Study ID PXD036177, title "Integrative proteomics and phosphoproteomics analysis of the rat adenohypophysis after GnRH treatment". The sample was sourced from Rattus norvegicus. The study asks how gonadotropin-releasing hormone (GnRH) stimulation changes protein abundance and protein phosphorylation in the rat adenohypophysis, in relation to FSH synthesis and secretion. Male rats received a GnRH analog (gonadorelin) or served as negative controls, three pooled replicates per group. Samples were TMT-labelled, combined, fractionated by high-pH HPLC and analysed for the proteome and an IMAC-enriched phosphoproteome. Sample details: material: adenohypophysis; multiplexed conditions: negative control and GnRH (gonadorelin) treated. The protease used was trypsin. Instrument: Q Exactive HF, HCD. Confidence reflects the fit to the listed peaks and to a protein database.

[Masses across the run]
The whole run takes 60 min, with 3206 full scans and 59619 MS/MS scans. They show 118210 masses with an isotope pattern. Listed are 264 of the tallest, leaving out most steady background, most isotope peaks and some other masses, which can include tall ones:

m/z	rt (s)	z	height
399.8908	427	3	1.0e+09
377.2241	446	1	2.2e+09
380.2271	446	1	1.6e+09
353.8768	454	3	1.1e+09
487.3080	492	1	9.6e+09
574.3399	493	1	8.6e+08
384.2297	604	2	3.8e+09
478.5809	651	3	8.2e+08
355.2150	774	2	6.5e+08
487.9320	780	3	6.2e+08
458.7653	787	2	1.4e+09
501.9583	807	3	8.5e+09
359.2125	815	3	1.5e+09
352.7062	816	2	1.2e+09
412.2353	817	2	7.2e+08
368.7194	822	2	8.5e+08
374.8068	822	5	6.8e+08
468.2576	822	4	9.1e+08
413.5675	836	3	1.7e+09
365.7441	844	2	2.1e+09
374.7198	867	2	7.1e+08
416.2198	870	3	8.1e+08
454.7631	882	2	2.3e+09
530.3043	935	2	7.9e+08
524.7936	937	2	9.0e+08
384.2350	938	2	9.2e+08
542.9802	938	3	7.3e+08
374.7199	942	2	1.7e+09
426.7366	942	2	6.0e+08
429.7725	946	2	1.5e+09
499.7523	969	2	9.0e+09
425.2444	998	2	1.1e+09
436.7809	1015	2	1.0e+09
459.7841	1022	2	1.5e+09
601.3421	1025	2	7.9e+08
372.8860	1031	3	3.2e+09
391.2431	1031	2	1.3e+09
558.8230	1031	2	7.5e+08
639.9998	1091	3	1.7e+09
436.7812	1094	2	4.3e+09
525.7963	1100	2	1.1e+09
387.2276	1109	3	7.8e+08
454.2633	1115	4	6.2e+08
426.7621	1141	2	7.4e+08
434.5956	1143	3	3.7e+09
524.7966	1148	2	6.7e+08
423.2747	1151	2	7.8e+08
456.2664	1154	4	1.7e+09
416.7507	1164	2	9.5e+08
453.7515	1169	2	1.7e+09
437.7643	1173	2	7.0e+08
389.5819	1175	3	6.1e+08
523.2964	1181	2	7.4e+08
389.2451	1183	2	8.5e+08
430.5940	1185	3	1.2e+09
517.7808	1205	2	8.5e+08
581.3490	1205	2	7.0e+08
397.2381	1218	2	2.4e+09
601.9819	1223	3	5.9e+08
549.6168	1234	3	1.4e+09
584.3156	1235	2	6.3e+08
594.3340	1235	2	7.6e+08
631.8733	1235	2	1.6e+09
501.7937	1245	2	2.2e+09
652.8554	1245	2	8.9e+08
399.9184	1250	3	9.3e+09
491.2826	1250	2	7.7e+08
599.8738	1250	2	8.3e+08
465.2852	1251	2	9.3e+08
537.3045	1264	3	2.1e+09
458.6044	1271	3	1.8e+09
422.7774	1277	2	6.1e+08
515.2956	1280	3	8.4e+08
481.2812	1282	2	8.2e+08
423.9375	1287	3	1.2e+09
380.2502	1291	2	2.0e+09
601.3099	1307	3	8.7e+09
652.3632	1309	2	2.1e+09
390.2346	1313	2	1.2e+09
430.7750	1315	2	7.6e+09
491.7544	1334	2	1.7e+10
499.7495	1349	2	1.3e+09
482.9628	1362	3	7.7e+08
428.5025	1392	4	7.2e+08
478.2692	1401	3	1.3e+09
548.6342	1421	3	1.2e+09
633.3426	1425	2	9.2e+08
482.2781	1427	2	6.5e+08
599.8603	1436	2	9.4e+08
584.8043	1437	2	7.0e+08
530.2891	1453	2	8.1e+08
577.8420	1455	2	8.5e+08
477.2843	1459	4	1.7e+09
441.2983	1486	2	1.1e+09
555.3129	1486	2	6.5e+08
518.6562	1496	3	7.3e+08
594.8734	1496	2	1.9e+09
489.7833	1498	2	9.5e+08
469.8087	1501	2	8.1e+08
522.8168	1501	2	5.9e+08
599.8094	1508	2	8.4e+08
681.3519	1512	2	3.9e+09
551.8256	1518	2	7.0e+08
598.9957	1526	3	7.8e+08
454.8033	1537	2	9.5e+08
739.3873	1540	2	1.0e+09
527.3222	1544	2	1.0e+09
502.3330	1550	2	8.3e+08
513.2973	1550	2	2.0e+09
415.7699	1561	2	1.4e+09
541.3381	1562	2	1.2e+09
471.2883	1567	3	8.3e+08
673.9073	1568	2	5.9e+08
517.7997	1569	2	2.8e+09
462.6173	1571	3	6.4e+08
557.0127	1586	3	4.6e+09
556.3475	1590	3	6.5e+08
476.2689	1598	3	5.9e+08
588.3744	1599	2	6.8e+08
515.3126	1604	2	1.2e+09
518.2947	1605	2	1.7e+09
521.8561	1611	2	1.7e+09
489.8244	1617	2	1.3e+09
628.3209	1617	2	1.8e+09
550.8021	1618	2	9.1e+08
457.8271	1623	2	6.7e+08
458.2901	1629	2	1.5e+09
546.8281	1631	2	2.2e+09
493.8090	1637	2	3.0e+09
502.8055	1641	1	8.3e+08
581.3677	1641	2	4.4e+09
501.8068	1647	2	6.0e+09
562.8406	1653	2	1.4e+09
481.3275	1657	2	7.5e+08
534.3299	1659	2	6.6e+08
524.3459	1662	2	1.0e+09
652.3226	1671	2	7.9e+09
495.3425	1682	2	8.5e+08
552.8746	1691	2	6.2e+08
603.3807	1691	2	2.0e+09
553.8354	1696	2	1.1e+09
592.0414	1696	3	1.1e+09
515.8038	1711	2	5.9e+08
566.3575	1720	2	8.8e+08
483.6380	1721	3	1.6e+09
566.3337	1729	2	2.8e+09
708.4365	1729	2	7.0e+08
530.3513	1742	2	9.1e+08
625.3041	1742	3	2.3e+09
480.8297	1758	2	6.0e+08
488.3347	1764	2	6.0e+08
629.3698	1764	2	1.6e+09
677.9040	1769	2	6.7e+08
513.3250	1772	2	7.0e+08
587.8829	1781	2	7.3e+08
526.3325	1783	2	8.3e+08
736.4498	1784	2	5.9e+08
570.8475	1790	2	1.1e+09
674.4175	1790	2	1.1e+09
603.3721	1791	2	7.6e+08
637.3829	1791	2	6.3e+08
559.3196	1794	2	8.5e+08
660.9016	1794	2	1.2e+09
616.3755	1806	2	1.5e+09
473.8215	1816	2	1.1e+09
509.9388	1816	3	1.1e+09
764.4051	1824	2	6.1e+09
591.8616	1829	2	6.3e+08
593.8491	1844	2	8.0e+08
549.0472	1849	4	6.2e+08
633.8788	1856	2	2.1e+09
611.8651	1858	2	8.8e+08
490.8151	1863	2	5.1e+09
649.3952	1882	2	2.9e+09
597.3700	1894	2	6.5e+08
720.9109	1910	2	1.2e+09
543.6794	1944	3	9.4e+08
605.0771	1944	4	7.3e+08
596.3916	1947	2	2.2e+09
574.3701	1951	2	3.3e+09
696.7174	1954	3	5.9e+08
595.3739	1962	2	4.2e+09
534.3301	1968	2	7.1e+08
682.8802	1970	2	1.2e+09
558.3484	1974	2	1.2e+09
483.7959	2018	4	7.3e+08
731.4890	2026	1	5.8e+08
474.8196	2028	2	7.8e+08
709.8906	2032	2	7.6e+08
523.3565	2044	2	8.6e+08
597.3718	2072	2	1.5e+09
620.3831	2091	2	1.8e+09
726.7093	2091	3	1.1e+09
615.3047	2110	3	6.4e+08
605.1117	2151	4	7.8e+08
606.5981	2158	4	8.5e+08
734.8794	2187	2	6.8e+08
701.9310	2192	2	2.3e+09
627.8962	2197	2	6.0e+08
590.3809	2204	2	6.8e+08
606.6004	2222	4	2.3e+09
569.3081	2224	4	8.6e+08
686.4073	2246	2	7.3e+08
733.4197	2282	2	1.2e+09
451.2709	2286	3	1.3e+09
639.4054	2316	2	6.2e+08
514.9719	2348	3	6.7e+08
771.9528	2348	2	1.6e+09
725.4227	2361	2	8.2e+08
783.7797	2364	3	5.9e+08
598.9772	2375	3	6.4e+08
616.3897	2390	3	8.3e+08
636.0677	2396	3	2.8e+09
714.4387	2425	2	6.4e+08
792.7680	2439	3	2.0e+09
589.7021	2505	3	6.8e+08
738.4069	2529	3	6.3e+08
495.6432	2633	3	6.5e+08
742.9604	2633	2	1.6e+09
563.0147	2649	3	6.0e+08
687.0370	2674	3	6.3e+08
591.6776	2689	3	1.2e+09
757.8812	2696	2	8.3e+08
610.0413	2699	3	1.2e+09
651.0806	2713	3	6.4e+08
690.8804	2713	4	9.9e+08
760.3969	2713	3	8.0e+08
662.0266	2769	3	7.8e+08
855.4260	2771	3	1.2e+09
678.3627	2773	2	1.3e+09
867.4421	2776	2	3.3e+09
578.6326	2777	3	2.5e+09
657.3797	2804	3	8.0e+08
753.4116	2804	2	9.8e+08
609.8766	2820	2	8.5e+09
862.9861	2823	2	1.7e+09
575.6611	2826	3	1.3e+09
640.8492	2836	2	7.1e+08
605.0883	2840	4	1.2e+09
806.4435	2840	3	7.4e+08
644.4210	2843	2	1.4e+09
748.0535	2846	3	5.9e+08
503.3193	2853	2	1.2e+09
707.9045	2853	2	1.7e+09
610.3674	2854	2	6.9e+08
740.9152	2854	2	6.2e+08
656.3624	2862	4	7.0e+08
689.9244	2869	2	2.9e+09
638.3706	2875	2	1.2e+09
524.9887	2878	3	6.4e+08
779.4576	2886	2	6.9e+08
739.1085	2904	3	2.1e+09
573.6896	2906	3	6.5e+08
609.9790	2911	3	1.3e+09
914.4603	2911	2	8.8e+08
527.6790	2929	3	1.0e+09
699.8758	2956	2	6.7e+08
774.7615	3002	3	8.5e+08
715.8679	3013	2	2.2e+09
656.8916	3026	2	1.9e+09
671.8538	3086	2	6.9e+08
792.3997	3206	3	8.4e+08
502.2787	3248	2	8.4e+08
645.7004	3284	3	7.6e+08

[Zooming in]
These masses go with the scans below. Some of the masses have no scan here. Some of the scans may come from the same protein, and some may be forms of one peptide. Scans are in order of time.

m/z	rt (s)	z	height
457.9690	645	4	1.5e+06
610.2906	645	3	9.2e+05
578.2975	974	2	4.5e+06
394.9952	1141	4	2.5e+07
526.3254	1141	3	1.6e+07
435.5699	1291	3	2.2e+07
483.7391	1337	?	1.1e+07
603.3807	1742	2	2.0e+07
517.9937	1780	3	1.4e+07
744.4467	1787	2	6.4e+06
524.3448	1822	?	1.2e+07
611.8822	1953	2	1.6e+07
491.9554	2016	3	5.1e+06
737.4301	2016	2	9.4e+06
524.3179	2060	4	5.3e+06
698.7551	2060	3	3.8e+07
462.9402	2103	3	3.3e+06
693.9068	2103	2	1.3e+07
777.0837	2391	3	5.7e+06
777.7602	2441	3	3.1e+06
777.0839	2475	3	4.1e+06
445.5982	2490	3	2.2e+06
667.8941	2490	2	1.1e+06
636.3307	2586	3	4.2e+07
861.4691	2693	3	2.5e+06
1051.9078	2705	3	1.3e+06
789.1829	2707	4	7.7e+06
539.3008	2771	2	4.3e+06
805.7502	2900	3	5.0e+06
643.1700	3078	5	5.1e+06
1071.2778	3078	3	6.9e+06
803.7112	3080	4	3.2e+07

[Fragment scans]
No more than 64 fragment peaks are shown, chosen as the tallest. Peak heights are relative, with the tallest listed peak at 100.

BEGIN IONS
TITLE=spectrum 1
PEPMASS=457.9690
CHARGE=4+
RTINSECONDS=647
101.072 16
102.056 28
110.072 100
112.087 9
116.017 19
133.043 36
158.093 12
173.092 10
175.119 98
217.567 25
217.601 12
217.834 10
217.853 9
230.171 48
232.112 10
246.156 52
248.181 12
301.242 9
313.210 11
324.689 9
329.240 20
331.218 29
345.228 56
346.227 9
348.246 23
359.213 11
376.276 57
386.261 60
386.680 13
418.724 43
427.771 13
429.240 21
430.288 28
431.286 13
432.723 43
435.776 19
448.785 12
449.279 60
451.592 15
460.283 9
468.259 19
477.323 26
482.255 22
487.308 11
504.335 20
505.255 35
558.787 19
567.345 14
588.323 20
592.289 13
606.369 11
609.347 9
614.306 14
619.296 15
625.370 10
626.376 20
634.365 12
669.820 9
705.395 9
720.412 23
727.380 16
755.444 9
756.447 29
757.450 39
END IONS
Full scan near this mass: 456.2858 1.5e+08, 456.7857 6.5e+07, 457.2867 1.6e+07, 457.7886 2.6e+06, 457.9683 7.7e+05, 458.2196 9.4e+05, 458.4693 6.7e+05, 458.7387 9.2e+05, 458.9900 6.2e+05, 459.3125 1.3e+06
Interpreted peaks:
175.119  y1+ +R
246.156  y2+ +A
345.228  y3+ +V
505.255  y4+ +C[Carbamidomethyl]
592.289  y5+ +S
430.288  b2+ +[TMT6plex]-SL
567.345  b3+ +H
727.380  b4+ +C[Carbamidomethyl]
432.723  b5++ +H
482.255  b6++ +V
619.296  b8++ +C[Carbamidomethyl]N
158.093  y1-NH3+
110.072  imm. H
112.087  imm. R-NH3
133.043  imm. C(cam)
230.171  whole tag
Top candidate: [TMT6plex]-SLHC[Carbamidomethyl]HVC[Carbamidomethyl]NSC[Carbamidomethyl]VAR
Confidence: firm, 99%
Other candidates: none in contention
Protein: Palmitoyltransferase (Zdhhc13, Q2TGJ6)

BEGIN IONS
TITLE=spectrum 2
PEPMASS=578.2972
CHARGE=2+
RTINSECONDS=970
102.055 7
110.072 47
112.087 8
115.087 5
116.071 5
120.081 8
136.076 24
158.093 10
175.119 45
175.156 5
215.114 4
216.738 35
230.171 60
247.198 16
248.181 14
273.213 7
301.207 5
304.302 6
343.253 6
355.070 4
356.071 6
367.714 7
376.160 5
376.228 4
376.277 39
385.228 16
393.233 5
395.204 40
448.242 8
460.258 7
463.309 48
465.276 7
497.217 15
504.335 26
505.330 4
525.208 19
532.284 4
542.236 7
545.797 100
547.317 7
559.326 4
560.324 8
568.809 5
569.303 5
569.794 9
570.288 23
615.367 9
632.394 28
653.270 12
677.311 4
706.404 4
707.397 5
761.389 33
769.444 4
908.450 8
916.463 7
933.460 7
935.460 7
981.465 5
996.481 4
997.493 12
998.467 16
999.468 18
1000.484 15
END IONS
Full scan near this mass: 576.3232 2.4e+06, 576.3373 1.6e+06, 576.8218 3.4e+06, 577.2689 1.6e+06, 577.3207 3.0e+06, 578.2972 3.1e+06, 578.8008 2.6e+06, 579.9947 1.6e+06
Interpreted peaks: nothing assigned
Top candidate: no reliable match

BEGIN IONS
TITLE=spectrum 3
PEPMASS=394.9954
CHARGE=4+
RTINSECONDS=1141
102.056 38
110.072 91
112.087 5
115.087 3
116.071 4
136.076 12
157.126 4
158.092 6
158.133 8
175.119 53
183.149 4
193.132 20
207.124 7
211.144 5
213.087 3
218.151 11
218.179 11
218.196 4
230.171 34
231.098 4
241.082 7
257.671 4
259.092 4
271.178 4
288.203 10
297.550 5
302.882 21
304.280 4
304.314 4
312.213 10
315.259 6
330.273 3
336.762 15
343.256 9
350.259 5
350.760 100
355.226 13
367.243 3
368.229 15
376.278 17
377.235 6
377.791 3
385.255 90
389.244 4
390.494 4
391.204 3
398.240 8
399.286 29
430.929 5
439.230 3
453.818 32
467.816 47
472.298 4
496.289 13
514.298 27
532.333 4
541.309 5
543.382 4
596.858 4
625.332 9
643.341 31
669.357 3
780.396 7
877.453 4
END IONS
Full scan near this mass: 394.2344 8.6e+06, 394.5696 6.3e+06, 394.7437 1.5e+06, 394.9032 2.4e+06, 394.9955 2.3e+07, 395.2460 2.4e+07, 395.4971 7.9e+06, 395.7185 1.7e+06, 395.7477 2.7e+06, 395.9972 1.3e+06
Interpreted peaks:
175.119  y1+ +R
288.203  y2+ +L
385.255  y3+ +P
193.132  y3++
514.298  y4+ +E
643.341  y5+ +E
780.396  y6+ +H
877.453  y7+ +P
439.230  y7++
343.256  b1+ +[TMT6plex]-L
350.760  b2++ +K[TMT6plex]
399.286  b3++ +P
467.816  b4++ +H
312.213  b4+++
532.333  b5++ +E
355.226  b5+++
596.858  b6++ +E
398.240  b6+++
158.092  y1-NH3+
271.178  y2-NH3+
367.243  y3-H2O+
368.229  y3-NH3+
496.289  y4-H2O+
625.332  y5-H2O+
315.259  a1+
390.494  precursor-H2O++++
183.149  internal PL-CO
211.144  internal PL
231.098  internal EE-CO
241.082  internal EE-H2O
259.092  internal EE
102.056  imm. E
110.072  imm. H
112.087  imm. R-NH3
230.171  whole tag
Top candidate: [TMT6plex]-LK[TMT6plex]PHEEPLR
Confidence: firm, 99%
Other candidates: none in contention
Protein: Tyrosine-protein phosphatase non-receptor type 9 (Ptpn9, Q641Z2)

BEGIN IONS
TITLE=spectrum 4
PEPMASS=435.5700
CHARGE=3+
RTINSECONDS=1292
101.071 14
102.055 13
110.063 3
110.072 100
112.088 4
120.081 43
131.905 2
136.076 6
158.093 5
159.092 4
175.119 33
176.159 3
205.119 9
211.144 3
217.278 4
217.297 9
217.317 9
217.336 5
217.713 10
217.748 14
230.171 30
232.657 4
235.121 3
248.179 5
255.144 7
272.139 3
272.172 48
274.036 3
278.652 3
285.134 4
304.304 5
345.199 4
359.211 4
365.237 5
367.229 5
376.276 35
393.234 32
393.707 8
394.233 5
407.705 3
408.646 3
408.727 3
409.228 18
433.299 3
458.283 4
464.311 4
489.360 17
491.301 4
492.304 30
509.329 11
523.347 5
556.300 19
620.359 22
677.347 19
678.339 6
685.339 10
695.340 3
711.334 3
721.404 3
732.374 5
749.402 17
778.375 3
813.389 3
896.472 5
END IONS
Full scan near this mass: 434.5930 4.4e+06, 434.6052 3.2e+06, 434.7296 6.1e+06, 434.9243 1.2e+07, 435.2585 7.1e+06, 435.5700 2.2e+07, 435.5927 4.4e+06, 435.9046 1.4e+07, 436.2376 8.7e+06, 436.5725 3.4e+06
Interpreted peaks:
175.119  y1+ +R
272.172  y2+ +P
409.228  y3+ +H
205.119  y3++
556.300  y4+ +F
278.652  y4++
685.339  y5+ +E
813.389  y6+ +Q
393.234  b1+ +[TMT6plex]-Y
492.304  b2+ +V
620.359  b3+ +Q
749.402  b4+ +E
896.472  b5+ +F
158.093  y1-NH3+
255.144  y2-NH3+
732.374  b4-NH3+
365.237  a1+
464.311  a2+
721.404  a4+
235.121  internal HP
285.134  internal FH
101.071  imm. Q
102.055  imm. E
110.072  imm. H
112.088  imm. R-NH3
120.081  imm. F
136.076  imm. Y
230.171  whole tag
Top candidate: [TMT6plex]-YVQEFHPR
Confidence: firm, 99%
Other candidates: none in contention
Protein: Thymidine phosphorylase (Sco2, A0A8I5ZWG1)

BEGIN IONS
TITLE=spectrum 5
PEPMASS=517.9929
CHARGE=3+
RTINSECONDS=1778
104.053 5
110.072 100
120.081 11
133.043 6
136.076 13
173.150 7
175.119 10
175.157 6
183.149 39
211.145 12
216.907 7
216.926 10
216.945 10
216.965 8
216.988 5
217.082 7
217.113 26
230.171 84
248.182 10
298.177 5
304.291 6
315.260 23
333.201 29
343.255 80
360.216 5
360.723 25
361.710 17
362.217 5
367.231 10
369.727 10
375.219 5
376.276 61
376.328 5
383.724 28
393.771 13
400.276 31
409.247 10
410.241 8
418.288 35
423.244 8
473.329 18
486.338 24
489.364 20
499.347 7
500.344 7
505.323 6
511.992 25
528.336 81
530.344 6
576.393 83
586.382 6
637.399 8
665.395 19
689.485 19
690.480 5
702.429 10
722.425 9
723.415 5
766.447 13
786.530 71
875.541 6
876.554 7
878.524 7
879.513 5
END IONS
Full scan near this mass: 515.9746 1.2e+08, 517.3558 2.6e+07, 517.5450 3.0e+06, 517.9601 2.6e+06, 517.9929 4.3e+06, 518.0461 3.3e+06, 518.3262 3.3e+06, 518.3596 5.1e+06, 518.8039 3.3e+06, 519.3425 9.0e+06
Interpreted peaks:
376.276  y1+ +K[TMT6plex]
489.364  y2+ +I
576.393  y3+ +S
786.530  y5+ +PI
393.771  y5++
400.276  b2+ +[TMT6plex]-GI
528.336  b3+ +Q
665.395  b4+ +H
333.201  b4++
766.447  b5+ +T
383.724  b5++
423.244  b6-H2O++
500.344  a3+
637.399  a4+
511.992  precursor-H2O+++
183.149  internal PI-CO
211.145  internal PI
298.177  internal PIS
110.072  imm. H
230.171  whole tag
Top candidate: [TMT6plex]-GIQHTPISIK[TMT6plex]
Confidence: firm, 98%
Other candidates: none in contention
Protein: Protein O-linked-mannose beta-1,2-N-acetylglucosaminyltransferase 1 (Pomgnt1, Q5XIN7)

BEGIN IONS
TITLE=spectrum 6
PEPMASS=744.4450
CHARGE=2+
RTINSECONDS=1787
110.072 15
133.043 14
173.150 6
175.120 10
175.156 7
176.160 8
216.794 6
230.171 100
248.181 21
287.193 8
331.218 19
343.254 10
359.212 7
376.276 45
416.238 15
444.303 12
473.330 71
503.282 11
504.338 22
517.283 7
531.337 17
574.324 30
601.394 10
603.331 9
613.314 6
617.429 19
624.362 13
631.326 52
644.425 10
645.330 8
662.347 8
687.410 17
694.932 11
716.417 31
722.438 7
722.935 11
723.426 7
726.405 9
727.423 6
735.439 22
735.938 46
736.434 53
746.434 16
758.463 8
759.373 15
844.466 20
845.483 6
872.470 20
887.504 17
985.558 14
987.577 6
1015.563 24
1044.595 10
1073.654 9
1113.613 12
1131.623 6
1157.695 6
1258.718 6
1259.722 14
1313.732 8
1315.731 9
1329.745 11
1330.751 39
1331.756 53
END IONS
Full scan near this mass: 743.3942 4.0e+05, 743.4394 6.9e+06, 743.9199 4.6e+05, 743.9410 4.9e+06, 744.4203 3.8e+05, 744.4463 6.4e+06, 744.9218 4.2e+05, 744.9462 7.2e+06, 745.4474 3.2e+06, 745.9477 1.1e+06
Interpreted peaks:
376.276  y1+ +K[TMT6plex]
473.330  y2+ +P
601.394  y3+ +Q
844.466  y5+ +NE
1044.595  y7+ +SI
1157.695  y8+ +L
331.218  b1+ +[TMT6plex]-T
444.303  b2+ +L
531.337  b3+ +S
644.425  b4+ +I
758.463  b5+ +N
887.504  b6+ +E
1015.563  b7+ +Q
987.577  a7+
735.439  precursor-H2O++
735.938  precursor-NH3++
230.171  whole tag
736.434  precursor-NH3++ 13C
Top candidate: [TMT6plex]-TLSINEQPK[TMT6plex]
Confidence: firm, 99%
Other candidates: none in contention
Protein: Sterile alpha motif domain containing 9 like (Samd9l, A0A8I6AKY8)

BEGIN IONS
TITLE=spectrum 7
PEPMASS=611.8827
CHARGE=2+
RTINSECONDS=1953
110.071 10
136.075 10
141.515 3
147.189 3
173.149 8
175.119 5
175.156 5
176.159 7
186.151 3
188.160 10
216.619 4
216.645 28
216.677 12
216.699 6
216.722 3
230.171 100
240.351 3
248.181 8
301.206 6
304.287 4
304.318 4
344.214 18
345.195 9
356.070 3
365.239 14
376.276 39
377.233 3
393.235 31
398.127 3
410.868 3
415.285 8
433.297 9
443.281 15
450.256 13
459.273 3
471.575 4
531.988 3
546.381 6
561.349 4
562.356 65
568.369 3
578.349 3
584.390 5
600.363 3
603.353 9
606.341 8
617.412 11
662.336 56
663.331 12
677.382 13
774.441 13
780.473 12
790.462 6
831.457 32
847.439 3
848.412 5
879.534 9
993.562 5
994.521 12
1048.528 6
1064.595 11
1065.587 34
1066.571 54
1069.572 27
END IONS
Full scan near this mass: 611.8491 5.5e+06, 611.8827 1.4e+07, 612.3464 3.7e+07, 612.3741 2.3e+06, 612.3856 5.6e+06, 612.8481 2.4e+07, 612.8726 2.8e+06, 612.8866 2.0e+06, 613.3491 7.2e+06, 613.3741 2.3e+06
Interpreted peaks:
376.276  y1+ +K[TMT6plex]
433.297  y2+ +G
546.381  y3+ +L
617.412  y4+ +A
780.473  y5+ +Y
879.534  y6+ +V
344.214  b1+ +[TMT6plex]-N
443.281  b2+ +V
606.341  b3+ +Y
677.382  b4+ +A
790.462  b5+ +L
415.285  a2+
578.349  a3+
136.075  imm. Y
230.171  whole tag
Top candidate: [TMT6plex]-NVYALGK[TMT6plex]
Confidence: firm, 99%
Other candidates: none in contention
Protein: Polyprenal reductase (Srd5a3, Q5RJM1)

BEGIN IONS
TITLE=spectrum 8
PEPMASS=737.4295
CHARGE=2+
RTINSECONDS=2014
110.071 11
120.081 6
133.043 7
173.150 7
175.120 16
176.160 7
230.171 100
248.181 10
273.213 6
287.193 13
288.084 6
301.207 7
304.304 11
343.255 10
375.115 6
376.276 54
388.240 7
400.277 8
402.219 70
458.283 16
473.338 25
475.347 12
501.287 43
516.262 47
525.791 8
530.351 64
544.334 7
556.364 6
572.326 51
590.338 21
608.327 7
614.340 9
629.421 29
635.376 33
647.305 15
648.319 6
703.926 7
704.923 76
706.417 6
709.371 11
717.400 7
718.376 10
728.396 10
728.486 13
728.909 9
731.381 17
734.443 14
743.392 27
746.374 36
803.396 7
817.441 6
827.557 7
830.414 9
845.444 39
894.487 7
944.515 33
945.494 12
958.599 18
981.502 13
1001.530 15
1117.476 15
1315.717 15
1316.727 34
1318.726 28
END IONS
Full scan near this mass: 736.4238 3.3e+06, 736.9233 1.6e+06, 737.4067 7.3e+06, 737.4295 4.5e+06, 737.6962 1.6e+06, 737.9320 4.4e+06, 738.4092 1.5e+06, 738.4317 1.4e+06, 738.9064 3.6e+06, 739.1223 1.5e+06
Interpreted peaks:
376.276  y1+ +K[TMT6plex]
530.351  y3+ +GP
629.421  y4+ +V
728.486  y5+ +V
827.557  y6+ +V
958.599  y7+ +M
287.193  b1+ +[TMT6plex]-G
516.262  b4+ +GGD
647.305  b5+ +M
746.374  b6+ +V
845.444  b7+ +V
944.515  b8+ +V
1001.530  b9+ +G
718.376  a6+
817.441  a7+
728.909  precursor-NH3++
230.171  whole tag
Top candidate: [TMT6plex]-GGGDMVVVGPK[TMT6plex]
Confidence: firm, 99%
Other candidates: none in contention
Protein: Tudor and KH domain-containing protein (Tdrkh, A6K2Q7)
Further peaks fit a co-eluting peptide: [TMT6plex]-ASPEESDGDLSC[Carbamidomethyl]VC[Carbamidomethyl]VK[TMT6plex], charge 3, m/z 737.69; its peaks: b2+ 388.240, y2+ 475.347, b4+ 614.340, y3+ 635.376, y4+ 734.443, b6+ 830.414

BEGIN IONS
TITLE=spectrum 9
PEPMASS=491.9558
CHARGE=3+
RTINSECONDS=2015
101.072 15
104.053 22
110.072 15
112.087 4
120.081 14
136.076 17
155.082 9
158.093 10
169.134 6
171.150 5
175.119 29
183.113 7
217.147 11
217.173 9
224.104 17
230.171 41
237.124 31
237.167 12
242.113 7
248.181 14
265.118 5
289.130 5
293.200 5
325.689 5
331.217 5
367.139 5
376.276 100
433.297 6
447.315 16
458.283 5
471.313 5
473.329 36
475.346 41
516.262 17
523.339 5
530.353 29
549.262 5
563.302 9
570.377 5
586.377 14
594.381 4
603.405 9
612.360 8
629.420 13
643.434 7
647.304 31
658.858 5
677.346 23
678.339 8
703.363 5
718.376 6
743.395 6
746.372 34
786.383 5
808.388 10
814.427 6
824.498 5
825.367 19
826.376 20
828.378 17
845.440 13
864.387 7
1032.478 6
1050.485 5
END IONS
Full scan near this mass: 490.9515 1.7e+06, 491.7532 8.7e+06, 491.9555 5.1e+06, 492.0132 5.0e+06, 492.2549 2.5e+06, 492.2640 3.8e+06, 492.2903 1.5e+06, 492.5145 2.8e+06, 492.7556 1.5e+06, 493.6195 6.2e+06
Same neutral mass as scan 8, at another charge and at about the same time. Recurring here: that scan's b4+, b5+, b6+, b7+, y1+, y3+ and y4+.
Interpreted peaks:
376.276  y1+ +K[TMT6plex]
473.329  y2+ +P
237.167  y2++
530.353  y3+ +G
629.420  y4+ +V
516.262  b4+
647.304  b5+ +M
746.372  b6+ +V
845.440  b7+ +V
718.376  a6+
104.053  imm. M
230.171  whole tag
Top candidate: [TMT6plex]-GGGDMVVVGPK[TMT6plex]
Confidence: firm, 99%
Other candidates: none in contention
Protein: Tudor and KH domain-containing protein (Tdrkh, A6K2Q7)

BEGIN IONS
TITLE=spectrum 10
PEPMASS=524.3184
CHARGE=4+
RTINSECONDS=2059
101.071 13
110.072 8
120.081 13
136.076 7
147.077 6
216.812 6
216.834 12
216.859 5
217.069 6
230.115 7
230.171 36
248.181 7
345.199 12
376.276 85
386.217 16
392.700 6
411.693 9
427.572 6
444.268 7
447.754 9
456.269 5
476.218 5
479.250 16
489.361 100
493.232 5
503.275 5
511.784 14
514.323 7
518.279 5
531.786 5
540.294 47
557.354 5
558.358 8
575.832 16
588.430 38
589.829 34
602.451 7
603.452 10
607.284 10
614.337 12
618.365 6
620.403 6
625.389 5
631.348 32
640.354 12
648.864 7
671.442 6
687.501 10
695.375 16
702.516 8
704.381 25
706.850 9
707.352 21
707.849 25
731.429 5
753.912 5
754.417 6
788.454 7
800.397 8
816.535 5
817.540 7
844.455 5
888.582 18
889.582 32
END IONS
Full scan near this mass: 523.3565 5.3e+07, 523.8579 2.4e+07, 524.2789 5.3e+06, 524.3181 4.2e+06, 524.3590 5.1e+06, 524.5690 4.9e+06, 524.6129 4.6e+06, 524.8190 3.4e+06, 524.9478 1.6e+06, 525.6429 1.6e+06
Interpreted peaks:
376.276  y1+ +K[TMT6plex]
489.361  y2+ +L
588.430  y3+ +V
687.501  y4+ +V
447.754  b7++
511.784  b8++ +Q
540.294  b9++ +G
589.829  b10++ +V
640.354  b11++ +T
704.381  b12++ +Q
753.912  b13++ +V
503.275  b8-NH3++
531.786  b9-NH3++
631.348  b11-H2O++
695.375  b12-H2O++
230.115  internal TQ
101.071  imm. Q
110.072  imm. H
230.171  whole tag
754.417  b13++ 13C
Top candidate: [TMT6plex]-IATGHGQQGVTQVVLK[TMT6plex]
Confidence: firm, 99%
Other candidates: none in contention
Protein: Host cell factor 1 (Hcfc1, D3ZN95)

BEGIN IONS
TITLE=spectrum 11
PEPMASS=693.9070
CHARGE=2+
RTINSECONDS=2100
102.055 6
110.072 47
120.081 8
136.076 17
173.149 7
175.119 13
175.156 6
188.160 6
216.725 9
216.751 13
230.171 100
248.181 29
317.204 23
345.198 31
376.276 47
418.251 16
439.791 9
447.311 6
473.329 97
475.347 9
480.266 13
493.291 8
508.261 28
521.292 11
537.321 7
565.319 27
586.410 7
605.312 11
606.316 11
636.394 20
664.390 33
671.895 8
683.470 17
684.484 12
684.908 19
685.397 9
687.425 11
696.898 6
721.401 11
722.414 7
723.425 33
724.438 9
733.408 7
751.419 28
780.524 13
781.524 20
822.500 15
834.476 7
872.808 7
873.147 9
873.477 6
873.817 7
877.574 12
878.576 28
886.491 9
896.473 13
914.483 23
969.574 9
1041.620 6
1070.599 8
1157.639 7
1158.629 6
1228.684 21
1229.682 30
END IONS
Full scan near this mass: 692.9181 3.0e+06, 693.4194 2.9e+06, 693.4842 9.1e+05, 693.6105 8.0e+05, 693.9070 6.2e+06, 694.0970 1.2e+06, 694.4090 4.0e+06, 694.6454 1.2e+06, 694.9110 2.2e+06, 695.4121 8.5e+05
Interpreted peaks:
376.276  y1+ +K[TMT6plex]
473.329  y2+ +P
636.394  y3+ +Y
723.425  y4+ +S
822.500  y5+ +V
317.204  b1+ +[TMT6plex]-S
418.251  b2+ +T
565.319  b3+ +F
664.390  b4+ +V
751.419  b5+ +S
914.483  b6+ +Y
733.408  b5-H2O+
896.473  b6-H2O+
537.321  a3+
886.491  a6+
684.908  precursor-H2O++
685.397  precursor-NH3++
120.081  imm. F
136.076  imm. Y
230.171  whole tag
Top candidate: [TMT6plex]-STFVSYPK[TMT6plex]
Confidence: firm, 99%
Other candidates: none in contention
Protein: Polyprenal reductase (Srd5a3, Q5RJM1)
Further peaks fit a co-eluting peptide: [TMT6plex]-DYPPPPLK[TMT6plex], charge 2, m/z 692.92; its peaks: b2+ 508.261, y3+ 586.410, b3+ 605.312, y4+ 683.470, y5+ 780.524, y6+ 877.574

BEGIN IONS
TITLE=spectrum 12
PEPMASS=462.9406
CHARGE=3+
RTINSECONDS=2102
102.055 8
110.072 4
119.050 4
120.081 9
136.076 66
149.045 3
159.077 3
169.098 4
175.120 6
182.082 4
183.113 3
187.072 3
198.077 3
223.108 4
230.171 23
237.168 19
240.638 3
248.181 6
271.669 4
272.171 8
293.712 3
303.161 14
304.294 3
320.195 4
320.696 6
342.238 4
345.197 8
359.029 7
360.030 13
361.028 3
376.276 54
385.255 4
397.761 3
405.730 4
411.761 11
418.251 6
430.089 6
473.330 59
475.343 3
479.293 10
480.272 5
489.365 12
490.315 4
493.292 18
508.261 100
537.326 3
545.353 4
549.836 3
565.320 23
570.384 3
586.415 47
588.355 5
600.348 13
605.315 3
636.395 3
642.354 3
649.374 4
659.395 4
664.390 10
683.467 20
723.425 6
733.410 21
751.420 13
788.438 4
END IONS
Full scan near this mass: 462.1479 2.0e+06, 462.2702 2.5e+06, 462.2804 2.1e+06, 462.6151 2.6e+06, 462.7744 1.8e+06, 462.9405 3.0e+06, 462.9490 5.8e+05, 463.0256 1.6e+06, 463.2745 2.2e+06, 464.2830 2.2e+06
Same neutral mass as scan 11, at another charge and at about the same time. Recurring here: that scan's b2+, b3+, b4+, b5+, y1+, y2+, y3+ and y4+.
Interpreted peaks:
376.276  y1+ +K[TMT6plex]
473.330  y2+ +P
237.168  y2++
636.395  y3+ +Y
723.425  y4+ +S
418.251  b2+ +[TMT6plex]-ST
565.320  b3+ +F
664.390  b4+ +V
751.420  b5+ +S
733.410  b5-H2O+
537.326  a3+
120.081  imm. F
136.076  imm. Y
230.171  whole tag
Top candidate: [TMT6plex]-STFVSYPK[TMT6plex]
Confidence: firm, 99%
Other candidates: none in contention
Protein: Polyprenal reductase (Srd5a3, Q5RJM1)

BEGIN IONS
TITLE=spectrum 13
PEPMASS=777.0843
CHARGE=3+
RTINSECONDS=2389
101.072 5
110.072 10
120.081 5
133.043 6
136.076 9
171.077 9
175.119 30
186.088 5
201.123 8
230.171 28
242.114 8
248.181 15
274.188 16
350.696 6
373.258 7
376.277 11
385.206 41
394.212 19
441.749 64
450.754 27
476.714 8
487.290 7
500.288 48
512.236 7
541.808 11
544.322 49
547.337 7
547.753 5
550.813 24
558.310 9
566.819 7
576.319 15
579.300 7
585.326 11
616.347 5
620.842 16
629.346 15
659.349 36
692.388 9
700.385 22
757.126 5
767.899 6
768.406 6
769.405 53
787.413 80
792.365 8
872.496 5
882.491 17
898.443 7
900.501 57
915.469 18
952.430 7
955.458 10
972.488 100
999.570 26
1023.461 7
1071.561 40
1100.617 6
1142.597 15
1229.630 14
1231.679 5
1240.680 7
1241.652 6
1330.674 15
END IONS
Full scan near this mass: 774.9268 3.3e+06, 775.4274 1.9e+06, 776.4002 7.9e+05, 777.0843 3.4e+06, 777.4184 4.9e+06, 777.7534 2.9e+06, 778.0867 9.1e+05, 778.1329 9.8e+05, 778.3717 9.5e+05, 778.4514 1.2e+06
Interpreted peaks:
175.119  y1+ +R
274.188  y2+ +V
373.258  y3+ +V
544.322  y5+ +GN
659.349  y6+ +N[Deamidated]
394.212  y7++ +Q
915.469  y8+ +Q
972.488  y9+ +G
1071.561  y10+ +V
1142.597  y11+ +A
1229.630  y12+ +S
1330.674  y13+ +T
558.310  b3+ +[TMT6plex]-QEA
629.346  b4+ +A
700.385  b5+ +A
787.413  b6+ +S
900.501  b7+ +L
999.570  b8+ +V
1100.617  b9+ +T
898.443  y8-NH3+
955.458  y9-NH3+
769.405  b6-H2O+
882.491  b7-H2O+
1240.680  b11-H2O+
1241.652  b11-NH3+
186.088  internal GQ
201.123  internal SL
101.072  imm. Q
230.171  whole tag
Top candidate: [TMT6plex]-QEAAASLVTSAVGQQN[Deamidated]GNVVR
Confidence: fair, 75%
Other candidates: [TMT6plex]-QEAAASLVTSAVGQ[Deamidated]QNGNVVR (speculative, 20%)
Protein: Host cell factor 1 (Hcfc1, D3ZN95)

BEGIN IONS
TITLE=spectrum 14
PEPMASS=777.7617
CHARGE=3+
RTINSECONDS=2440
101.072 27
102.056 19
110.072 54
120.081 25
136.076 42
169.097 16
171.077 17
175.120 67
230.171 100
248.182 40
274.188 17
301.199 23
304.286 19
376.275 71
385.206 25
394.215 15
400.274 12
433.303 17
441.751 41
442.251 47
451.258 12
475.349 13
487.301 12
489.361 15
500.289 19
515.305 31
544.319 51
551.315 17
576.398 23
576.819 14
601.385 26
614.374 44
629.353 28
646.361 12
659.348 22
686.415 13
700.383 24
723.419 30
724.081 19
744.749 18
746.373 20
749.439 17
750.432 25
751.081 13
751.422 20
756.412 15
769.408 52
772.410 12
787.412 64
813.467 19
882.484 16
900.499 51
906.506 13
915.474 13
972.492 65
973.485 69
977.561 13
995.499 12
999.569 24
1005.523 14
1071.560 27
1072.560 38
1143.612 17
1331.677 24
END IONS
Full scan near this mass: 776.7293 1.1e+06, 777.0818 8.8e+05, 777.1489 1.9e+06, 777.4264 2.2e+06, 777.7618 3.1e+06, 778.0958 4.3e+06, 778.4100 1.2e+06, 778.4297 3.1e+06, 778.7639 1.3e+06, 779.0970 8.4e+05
Interpreted peaks:
175.120  y1+ +R
274.188  y2+ +V
487.301  y4+ +NV
544.319  y5+ +G
915.474  y8+ +Q[Deamidated]QN
972.492  y9+ +G
1071.560  y10+ +V
629.353  b4+
700.383  b5+ +A
787.412  b6+ +S
900.499  b7+ +L
999.569  b8+ +V
385.206  y7-NH3++
769.408  b6-H2O+
882.484  b7-H2O+
101.072  imm. Q
102.056  imm. E
230.171  whole tag
1072.560  y10+ 13C
Top candidate: [TMT6plex]-QEAAASLVTSAVGQ[Deamidated]QNGNVVR via the M+2 peak
Confidence: tentative, 45%
Other candidates: [TMT6plex]-QEAAASLVTSAVGQQN[Deamidated]GNVVR via the M+2 peak (tentative, 40%)
Protein: Host cell factor 1 (Hcfc1, D3ZN95)

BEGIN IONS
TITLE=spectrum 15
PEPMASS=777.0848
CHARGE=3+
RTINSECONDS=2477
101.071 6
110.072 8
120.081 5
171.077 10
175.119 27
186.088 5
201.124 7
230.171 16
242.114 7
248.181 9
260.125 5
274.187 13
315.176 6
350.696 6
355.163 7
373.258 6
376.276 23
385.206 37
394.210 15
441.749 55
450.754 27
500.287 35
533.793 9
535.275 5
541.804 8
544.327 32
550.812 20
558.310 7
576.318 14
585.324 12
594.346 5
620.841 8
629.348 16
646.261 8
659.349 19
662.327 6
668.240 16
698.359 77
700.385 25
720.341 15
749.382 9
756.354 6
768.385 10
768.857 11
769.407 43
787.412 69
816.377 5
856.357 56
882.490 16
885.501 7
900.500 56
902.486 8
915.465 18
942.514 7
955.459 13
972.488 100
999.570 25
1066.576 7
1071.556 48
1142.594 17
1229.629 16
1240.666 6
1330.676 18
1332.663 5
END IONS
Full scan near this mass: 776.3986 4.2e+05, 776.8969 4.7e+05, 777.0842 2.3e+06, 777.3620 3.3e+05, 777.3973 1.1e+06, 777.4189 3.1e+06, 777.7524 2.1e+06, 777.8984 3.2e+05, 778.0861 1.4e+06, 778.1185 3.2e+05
Interpreted peaks:
175.119  y1+ +R
274.187  y2+ +V
373.258  y3+ +V
544.327  y5+ +GN
659.349  y6+ +N[Deamidated]
394.210  y7++ +Q
915.465  y8+ +Q
972.488  y9+ +G
1071.556  y10+ +V
1142.594  y11+ +A
1229.629  y12+ +S
1330.676  y13+ +T
558.310  b3+ +[TMT6plex]-QEA
629.348  b4+ +A
700.385  b5+ +A
787.412  b6+ +S
900.500  b7+ +L
999.570  b8+ +V
955.459  y9-NH3+
769.407  b6-H2O+
882.490  b7-H2O+
1240.666  b11-H2O+
186.088  internal GQ
201.124  internal SL
242.114  internal TSA-H2O
260.125  internal TSA
101.071  imm. Q
230.171  whole tag
Top candidate: [TMT6plex]-QEAAASLVTSAVGQQN[Deamidated]GNVVR
Confidence: tentative, 60%
Other candidates: [TMT6plex]-QEAAASLVTSAVGQ[Deamidated]QNGNVVR (speculative, 35%)
Protein: Host cell factor 1 (Hcfc1, D3ZN95)

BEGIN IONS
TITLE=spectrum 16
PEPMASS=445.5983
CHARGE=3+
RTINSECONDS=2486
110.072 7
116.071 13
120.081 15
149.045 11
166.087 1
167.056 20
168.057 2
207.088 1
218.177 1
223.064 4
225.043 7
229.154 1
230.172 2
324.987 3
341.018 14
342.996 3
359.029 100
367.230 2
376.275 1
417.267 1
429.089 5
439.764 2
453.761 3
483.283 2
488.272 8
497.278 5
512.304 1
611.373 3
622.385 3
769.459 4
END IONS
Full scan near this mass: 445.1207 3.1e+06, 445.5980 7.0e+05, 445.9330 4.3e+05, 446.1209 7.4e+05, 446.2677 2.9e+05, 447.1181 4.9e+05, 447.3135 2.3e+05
Interpreted peaks:
116.071  y1+ +P
229.154  y2+ +L
367.230  b1+ +[TMT6plex]-H
622.385  b4+ +IAA
769.459  b5+ +F
453.761  b6++ +H
497.278  b7++ +S
488.272  b7-H2O++
110.072  imm. H
120.081  imm. F
230.172  whole tag
Top candidate: [TMT6plex]-HIAAFHSILP
Confidence: firm, 99%
Other candidates: none in contention
Protein: Thymidine phosphorylase (Sco2, A0A8I5ZWG1)

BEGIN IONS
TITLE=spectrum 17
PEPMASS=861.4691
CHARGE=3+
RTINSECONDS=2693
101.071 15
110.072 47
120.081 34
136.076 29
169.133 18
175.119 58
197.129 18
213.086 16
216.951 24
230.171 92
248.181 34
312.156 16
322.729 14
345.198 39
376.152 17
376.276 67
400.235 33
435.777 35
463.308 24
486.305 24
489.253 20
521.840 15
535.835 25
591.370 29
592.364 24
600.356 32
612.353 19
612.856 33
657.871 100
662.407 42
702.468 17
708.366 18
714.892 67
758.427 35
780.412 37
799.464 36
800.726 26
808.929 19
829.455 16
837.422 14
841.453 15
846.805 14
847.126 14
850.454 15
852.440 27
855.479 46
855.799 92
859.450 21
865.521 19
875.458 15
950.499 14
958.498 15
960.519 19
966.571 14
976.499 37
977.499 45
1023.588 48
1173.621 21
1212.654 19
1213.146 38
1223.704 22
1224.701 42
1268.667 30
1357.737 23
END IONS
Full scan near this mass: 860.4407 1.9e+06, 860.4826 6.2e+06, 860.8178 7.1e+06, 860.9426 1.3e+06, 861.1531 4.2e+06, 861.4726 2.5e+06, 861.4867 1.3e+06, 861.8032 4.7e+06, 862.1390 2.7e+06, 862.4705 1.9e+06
Interpreted peaks:
175.119  y1+ +R
865.521  y7+
966.571  y8+ +T
1023.588  y9+ +G
1268.667  y11+ +NM
322.729  b2++ +[TMT6plex]-GK[TMT6plex]
435.777  b4++ +PE
486.305  b5++ +T
535.835  b6++ +V
600.356  b7++ +E
657.871  b8++ +D
714.892  b9++ +N
780.412  b10++ +M
808.929  b11++ +G
859.450  b12++ +T
855.799  precursor-NH3+++
136.076  imm. Y
230.171  whole tag
Top candidate: [TMT6plex]-GK[TMT6plex]PETVEDNMGTYSTLLIR
Confidence: firm, 99%
Other candidates: none in contention
Protein: Sterile alpha motif domain containing 9 like (Samd9l, A0A8I6AKY8)
Further peaks fit a co-eluting peptide: [TMT6plex]-DPQFSATPVLAPDVIHAQSK[TMT6plex], charge 3, m/z 860.48; its peaks: y1+ 376.276, y2+ 463.308, y3+ 591.370, y4+ 662.407, y5+ 799.464, b7+ 976.499, y9+ 1223.704

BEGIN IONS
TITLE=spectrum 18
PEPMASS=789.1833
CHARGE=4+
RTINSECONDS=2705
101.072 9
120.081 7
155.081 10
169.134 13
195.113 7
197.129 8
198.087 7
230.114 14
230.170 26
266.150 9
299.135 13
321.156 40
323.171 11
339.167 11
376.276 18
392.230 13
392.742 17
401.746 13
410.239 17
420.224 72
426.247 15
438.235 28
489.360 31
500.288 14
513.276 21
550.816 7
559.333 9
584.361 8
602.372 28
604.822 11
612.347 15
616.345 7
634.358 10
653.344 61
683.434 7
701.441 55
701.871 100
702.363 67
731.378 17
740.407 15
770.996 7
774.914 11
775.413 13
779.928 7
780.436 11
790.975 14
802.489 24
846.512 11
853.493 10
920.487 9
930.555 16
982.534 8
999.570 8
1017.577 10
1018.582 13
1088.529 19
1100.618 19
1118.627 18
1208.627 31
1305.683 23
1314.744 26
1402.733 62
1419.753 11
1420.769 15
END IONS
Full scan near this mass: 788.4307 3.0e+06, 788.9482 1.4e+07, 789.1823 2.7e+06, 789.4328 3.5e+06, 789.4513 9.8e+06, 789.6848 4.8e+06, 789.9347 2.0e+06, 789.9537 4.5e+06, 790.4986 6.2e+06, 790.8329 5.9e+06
Interpreted peaks:
426.247  y4+
513.276  y5+ +S
612.347  y6+ +V
740.407  y7+ +Q
853.493  y8+ +L
982.534  y9+ +E
1208.627  y11+ +PE
604.822  y11++
1305.683  y12+ +P
653.344  y12++
1402.733  y13+ +P
701.871  y13++
920.487  y18++
602.372  b4+
701.441  b5+ +V
802.489  b6+ +T
930.555  b7+ +Q
1017.577  b8+ +S
1118.627  b9+ +T
1314.744  b11+ +PV
584.361  b4-H2O+
683.434  b5-H2O+
999.570  b8-H2O+
1100.618  b9-H2O+
155.081  internal PG
169.134  internal PV-CO
195.113  internal PP
197.129  internal PV
230.114  internal TQ
339.167  internal PGPS
438.235  internal PGPSV
101.072  imm. Q
230.170  whole tag
Top candidate: [TMT6plex]-AVTTVTQSTPVPGPSVPPPEELQVSPGPR
Confidence: firm, 99%
Other candidates: none in contention
Protein: Host cell factor 1 (Hcfc1, D3ZN95)

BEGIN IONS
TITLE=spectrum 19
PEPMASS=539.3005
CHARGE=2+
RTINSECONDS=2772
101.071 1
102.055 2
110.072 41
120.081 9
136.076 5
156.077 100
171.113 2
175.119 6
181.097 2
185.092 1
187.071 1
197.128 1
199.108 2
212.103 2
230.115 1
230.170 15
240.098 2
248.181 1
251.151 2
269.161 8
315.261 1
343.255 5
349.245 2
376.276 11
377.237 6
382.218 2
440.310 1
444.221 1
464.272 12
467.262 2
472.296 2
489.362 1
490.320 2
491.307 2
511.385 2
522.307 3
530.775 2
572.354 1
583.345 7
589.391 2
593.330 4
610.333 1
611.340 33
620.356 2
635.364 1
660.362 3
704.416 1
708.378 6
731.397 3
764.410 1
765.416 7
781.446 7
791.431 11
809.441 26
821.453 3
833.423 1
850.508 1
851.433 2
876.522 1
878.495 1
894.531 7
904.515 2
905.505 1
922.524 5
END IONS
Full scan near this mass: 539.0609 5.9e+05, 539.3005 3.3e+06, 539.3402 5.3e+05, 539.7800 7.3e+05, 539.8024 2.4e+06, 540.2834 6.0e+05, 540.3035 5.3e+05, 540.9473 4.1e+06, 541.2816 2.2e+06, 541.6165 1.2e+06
Interpreted peaks:
156.077  y1+ +H
269.161  y2+ +I
467.262  y4+ +PT
377.237  b1+ +[TMT6plex]-F
464.272  b2+ +S
611.340  b3+ +F
809.441  b5+ +PT
922.524  b6+ +I
251.151  y2-H2O+
593.330  b3-H2O+
791.431  b5-H2O+
904.515  b6-H2O+
349.245  a1+
583.345  a3+
781.446  a5+
894.531  a6+
171.113  internal PT-CO
181.097  internal PT-H2O
199.108  internal PT
110.072  imm. H
120.081  imm. F
230.170  whole tag
Top candidate: [TMT6plex]-FSFPTIH
Confidence: firm, 98%
Other candidates: none in contention
Protein: Geranylgeranyl pyrophosphate synthase (Ggps1, Q6F596)

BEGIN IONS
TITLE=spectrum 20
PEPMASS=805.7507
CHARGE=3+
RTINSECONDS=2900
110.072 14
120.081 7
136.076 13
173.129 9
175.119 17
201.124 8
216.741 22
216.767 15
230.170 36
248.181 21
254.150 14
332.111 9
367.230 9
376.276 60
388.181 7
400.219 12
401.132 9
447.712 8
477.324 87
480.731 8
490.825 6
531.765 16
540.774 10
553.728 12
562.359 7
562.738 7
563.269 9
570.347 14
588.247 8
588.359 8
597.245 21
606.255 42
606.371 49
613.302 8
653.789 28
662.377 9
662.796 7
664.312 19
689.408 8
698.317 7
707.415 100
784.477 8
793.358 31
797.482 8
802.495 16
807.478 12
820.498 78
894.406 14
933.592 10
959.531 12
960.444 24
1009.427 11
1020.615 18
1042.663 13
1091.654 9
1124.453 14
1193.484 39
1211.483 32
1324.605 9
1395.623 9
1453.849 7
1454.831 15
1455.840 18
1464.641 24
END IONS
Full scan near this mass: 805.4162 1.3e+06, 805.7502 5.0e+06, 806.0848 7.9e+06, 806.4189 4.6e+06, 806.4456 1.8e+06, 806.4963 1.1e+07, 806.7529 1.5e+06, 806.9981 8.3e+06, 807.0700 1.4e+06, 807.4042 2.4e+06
Interpreted peaks:
376.276  y1+ +K[TMT6plex]
477.324  y2+ +T
606.371  y3+ +E
707.415  y4+ +T
820.498  y5+ +L
933.592  y6+ +I
1020.615  y7+ +S
1091.654  y8+ +A
563.269  b3+ +[TMT6plex]-DM[Oxidation]A
664.312  b4+ +T
793.358  b5+ +E
894.406  b6+ +T
1009.427  b7+ +D
1124.453  b8+ +D
1211.483  b9+ +S
1395.623  b11+ +LA
588.359  y3-H2O+
689.408  y4-H2O+
802.495  y5-H2O+
1193.484  b9-H2O+
1464.641  b12-H2O+
173.129  internal SL-CO
201.124  internal SL
332.111  internal TDD
230.170  whole tag
Top candidate: [TMT6plex]-DM[Oxidation]ATETDDSLASILTETK[TMT6plex]
Confidence: firm, 99%
Other candidates: none in contention
Protein: Tudor and KH domain-containing protein (Tdrkh, A6K2Q7)

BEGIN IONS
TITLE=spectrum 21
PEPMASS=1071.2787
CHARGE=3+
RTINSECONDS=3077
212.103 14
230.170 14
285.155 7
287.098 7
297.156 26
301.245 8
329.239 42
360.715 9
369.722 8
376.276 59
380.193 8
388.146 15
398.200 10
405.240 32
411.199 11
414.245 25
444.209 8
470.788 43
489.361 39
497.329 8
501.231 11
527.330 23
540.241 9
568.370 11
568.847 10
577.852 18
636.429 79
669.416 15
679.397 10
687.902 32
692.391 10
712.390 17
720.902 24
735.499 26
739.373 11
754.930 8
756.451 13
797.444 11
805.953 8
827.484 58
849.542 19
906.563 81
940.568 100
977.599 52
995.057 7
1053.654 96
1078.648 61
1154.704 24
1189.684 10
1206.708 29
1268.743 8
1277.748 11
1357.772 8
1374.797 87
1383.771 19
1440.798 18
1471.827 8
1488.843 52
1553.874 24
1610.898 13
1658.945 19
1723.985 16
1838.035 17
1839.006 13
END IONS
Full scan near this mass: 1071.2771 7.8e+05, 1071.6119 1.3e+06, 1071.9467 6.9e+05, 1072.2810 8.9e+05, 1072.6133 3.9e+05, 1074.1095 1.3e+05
Interpreted peaks:
376.276  y1+ +K[TMT6plex]
489.361  y2+ +L
636.429  y3+ +F
735.499  y4+ +V
849.542  y5+ +N
906.563  y6+ +G
977.599  y7+ +A
1078.648  y8+ +T
1206.708  y9+ +Q
1277.748  y10+ +A
1374.797  y11+ +P
687.902  y11++
1488.843  y12+ +N
1658.945  y14+ +GI
329.239  b1+ +[TMT6plex]-V
497.329  b3+ +PA
568.370  b4+ +A
669.416  b5+ +T
756.451  b6+ +S
827.484  b7+ +A
940.568  b8+ +I
1053.654  b9+ +I
1154.704  b10+ +T
1268.743  b11+ +N
1383.771  b12+ +D
1440.798  b13+ +G
1553.874  b14+ +I
1610.898  b15+ +G
1723.985  b16+ +I
1838.035  b17+ +N
1189.684  y9-NH3+
1357.772  y11-NH3+
1471.827  y12-NH3+
301.245  a1+
212.103  internal NP
285.155  internal GIN
287.098  internal NDG
297.156  internal PAQ
388.146  internal TNDG
411.199  internal NPAQ
444.209  internal ITND
230.170  whole tag
Top candidate: [TMT6plex]-VPAATSAIITNDGIGINPAQTAGNVFLK[TMT6plex]
Confidence: firm, 99%
Other candidates: none in contention
Protein: Ubiquitin-fold modifier 1 (Ufm1, Q5BJP3)

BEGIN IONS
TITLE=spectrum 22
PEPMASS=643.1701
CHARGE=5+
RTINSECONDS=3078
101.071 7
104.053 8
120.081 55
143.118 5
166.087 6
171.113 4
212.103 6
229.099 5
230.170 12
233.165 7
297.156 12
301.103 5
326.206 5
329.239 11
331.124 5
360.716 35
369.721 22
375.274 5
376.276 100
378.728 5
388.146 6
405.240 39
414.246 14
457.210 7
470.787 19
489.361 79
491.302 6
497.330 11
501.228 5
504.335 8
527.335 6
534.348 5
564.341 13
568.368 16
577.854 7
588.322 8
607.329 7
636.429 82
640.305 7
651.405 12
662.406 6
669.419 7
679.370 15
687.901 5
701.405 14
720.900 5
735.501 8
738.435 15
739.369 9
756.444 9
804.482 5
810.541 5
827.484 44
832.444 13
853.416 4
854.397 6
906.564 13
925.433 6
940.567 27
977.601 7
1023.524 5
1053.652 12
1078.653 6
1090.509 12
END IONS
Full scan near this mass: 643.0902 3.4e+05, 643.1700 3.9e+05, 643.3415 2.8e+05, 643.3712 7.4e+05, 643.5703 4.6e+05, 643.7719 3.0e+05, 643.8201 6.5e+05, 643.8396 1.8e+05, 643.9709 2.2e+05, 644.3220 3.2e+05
Same neutral mass as scan 21, at another charge and at about the same time. The peaks in common include scan 21's y1+, y2+, y3+, y4+, y6+, y7+, y8+ and y11++.
Interpreted peaks:
376.276  y1+ +K[TMT6plex]
489.361  y2+ +L
636.429  y3+ +F
735.501  y4+ +V
906.564  y6+ +GN
977.601  y7+ +A
1078.653  y8+ +T
687.901  y11++ +PAQ
329.239  b1+ +[TMT6plex]-V
497.330  b3+ +PA
568.368  b4+ +A
669.419  b5+ +T
756.444  b6+ +S
827.484  b7+ +A
940.567  b8+ +I
1053.652  b9+ +I
651.405  b5-H2O+
738.435  b6-H2O+
143.118  internal GI-CO
171.113  internal GI
212.103  internal NP
297.156  internal PAQ
331.124  internal TND
388.146  internal TNDG
101.071  imm. Q
120.081  imm. F
230.170  whole tag
Top candidate: [TMT6plex]-VPAATSAIITNDGIGINPAQTAGNVFLK[TMT6plex]
Confidence: firm, 99%
Other candidates: none in contention
Protein: Ubiquitin-fold modifier 1 (Ufm1, Q5BJP3)

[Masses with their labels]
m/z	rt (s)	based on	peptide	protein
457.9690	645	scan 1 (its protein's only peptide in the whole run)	[TMT6plex]-SLHC[Carbamidomethyl]HVC[Carbamidomethyl]NSC[Carbamidomethyl]VAR	Zdhhc13 (rests on one peptide)
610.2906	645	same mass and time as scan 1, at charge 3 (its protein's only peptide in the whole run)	[TMT6plex]-SLHC[Carbamidomethyl]HVC[Carbamidomethyl]NSC[Carbamidomethyl]VAR	Zdhhc13 (rests on one peptide)
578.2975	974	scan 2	unknown	-
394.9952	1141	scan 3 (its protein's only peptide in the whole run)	[TMT6plex]-LK[TMT6plex]PHEEPLR	Ptpn9 (rests on one peptide)
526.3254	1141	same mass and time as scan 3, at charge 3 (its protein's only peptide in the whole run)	[TMT6plex]-LK[TMT6plex]PHEEPLR	Ptpn9 (rests on one peptide)
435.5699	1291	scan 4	[TMT6plex]-YVQEFHPR	Sco2
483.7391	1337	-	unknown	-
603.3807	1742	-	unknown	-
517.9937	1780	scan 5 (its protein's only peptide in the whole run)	[TMT6plex]-GIQHTPISIK[TMT6plex]	Pomgnt1 (rests on one peptide)
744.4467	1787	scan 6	[TMT6plex]-TLSINEQPK[TMT6plex]	Samd9l
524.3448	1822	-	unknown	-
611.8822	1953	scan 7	[TMT6plex]-NVYALGK[TMT6plex]	Srd5a3
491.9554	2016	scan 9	[TMT6plex]-GGGDMVVVGPK[TMT6plex]	Tdrkh
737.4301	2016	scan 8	[TMT6plex]-GGGDMVVVGPK[TMT6plex]	Tdrkh
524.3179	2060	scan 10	[TMT6plex]-IATGHGQQGVTQVVLK[TMT6plex]	Hcfc1
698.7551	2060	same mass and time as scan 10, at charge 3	[TMT6plex]-IATGHGQQGVTQVVLK[TMT6plex]	Hcfc1
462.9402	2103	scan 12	[TMT6plex]-STFVSYPK[TMT6plex]	Srd5a3
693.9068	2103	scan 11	[TMT6plex]-STFVSYPK[TMT6plex]	Srd5a3
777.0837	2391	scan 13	[TMT6plex]-QEAAASLVTSAVGQQN[Deamidated]GNVVR (site uncertain)	Hcfc1
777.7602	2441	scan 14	[TMT6plex]-QEAAASLVTSAVGQ[Deamidated]QNGNVVR via the M+2 peak (uncertain)	Hcfc1
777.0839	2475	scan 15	[TMT6plex]-QEAAASLVTSAVGQQN[Deamidated]GNVVR (site uncertain)	Hcfc1
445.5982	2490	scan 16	[TMT6plex]-HIAAFHSILP	Sco2
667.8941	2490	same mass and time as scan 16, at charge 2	[TMT6plex]-HIAAFHSILP	Sco2
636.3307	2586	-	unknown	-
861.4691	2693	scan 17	[TMT6plex]-GK[TMT6plex]PETVEDNMGTYSTLLIR	Samd9l
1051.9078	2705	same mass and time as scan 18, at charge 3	[TMT6plex]-AVTTVTQSTPVPGPSVPPPEELQVSPGPR	Hcfc1
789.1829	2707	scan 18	[TMT6plex]-AVTTVTQSTPVPGPSVPPPEELQVSPGPR	Hcfc1
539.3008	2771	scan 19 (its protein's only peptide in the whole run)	[TMT6plex]-FSFPTIH	Ggps1 (rests on one peptide)
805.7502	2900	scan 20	[TMT6plex]-DM[Oxidation]ATETDDSLASILTETK[TMT6plex]	Tdrkh
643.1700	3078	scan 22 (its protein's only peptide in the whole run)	[TMT6plex]-VPAATSAIITNDGIGINPAQTAGNVFLK[TMT6plex]	Ufm1 (rests on one peptide)
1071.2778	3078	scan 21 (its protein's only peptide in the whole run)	[TMT6plex]-VPAATSAIITNDGIGINPAQTAGNVFLK[TMT6plex]	Ufm1 (rests on one peptide)
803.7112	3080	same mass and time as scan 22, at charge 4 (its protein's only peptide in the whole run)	[TMT6plex]-VPAATSAIITNDGIGINPAQTAGNVFLK[TMT6plex]	Ufm1 (rests on one peptide)

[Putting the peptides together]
- Scans 4 and 16: 2 peptides of Thymidine phosphorylase (Sco2, A0A8I5ZWG1). These scans cover residues 172-179 and 249-258 of its 258 residues.
- Scans 6 and 17: 2 peptides of Sterile alpha motif domain containing 9 like (Samd9l, A0A8I6AKY8). These scans cover residues 93-101 and 945-963 of its 1574 residues.
- Scans 7, 11 and 12: 2 peptides of Polyprenal reductase (Srd5a3, Q5RJM1). These scans cover residues 199-205 and 313-320 of its 330 residues.
- Scans 8, 9 and 20: 2 peptides of Tudor and KH domain-containing protein (Tdrkh, A6K2Q7). These scans cover residues 257-267 and 511-528 of its 560 residues.
- Scans 10, 13, 14, 15 and 18: 3 peptides of Host cell factor 1 (Hcfc1, D3ZN95). These scans cover residues 821-836, 1053-1073 and 1492-1520 of its 2034 residues.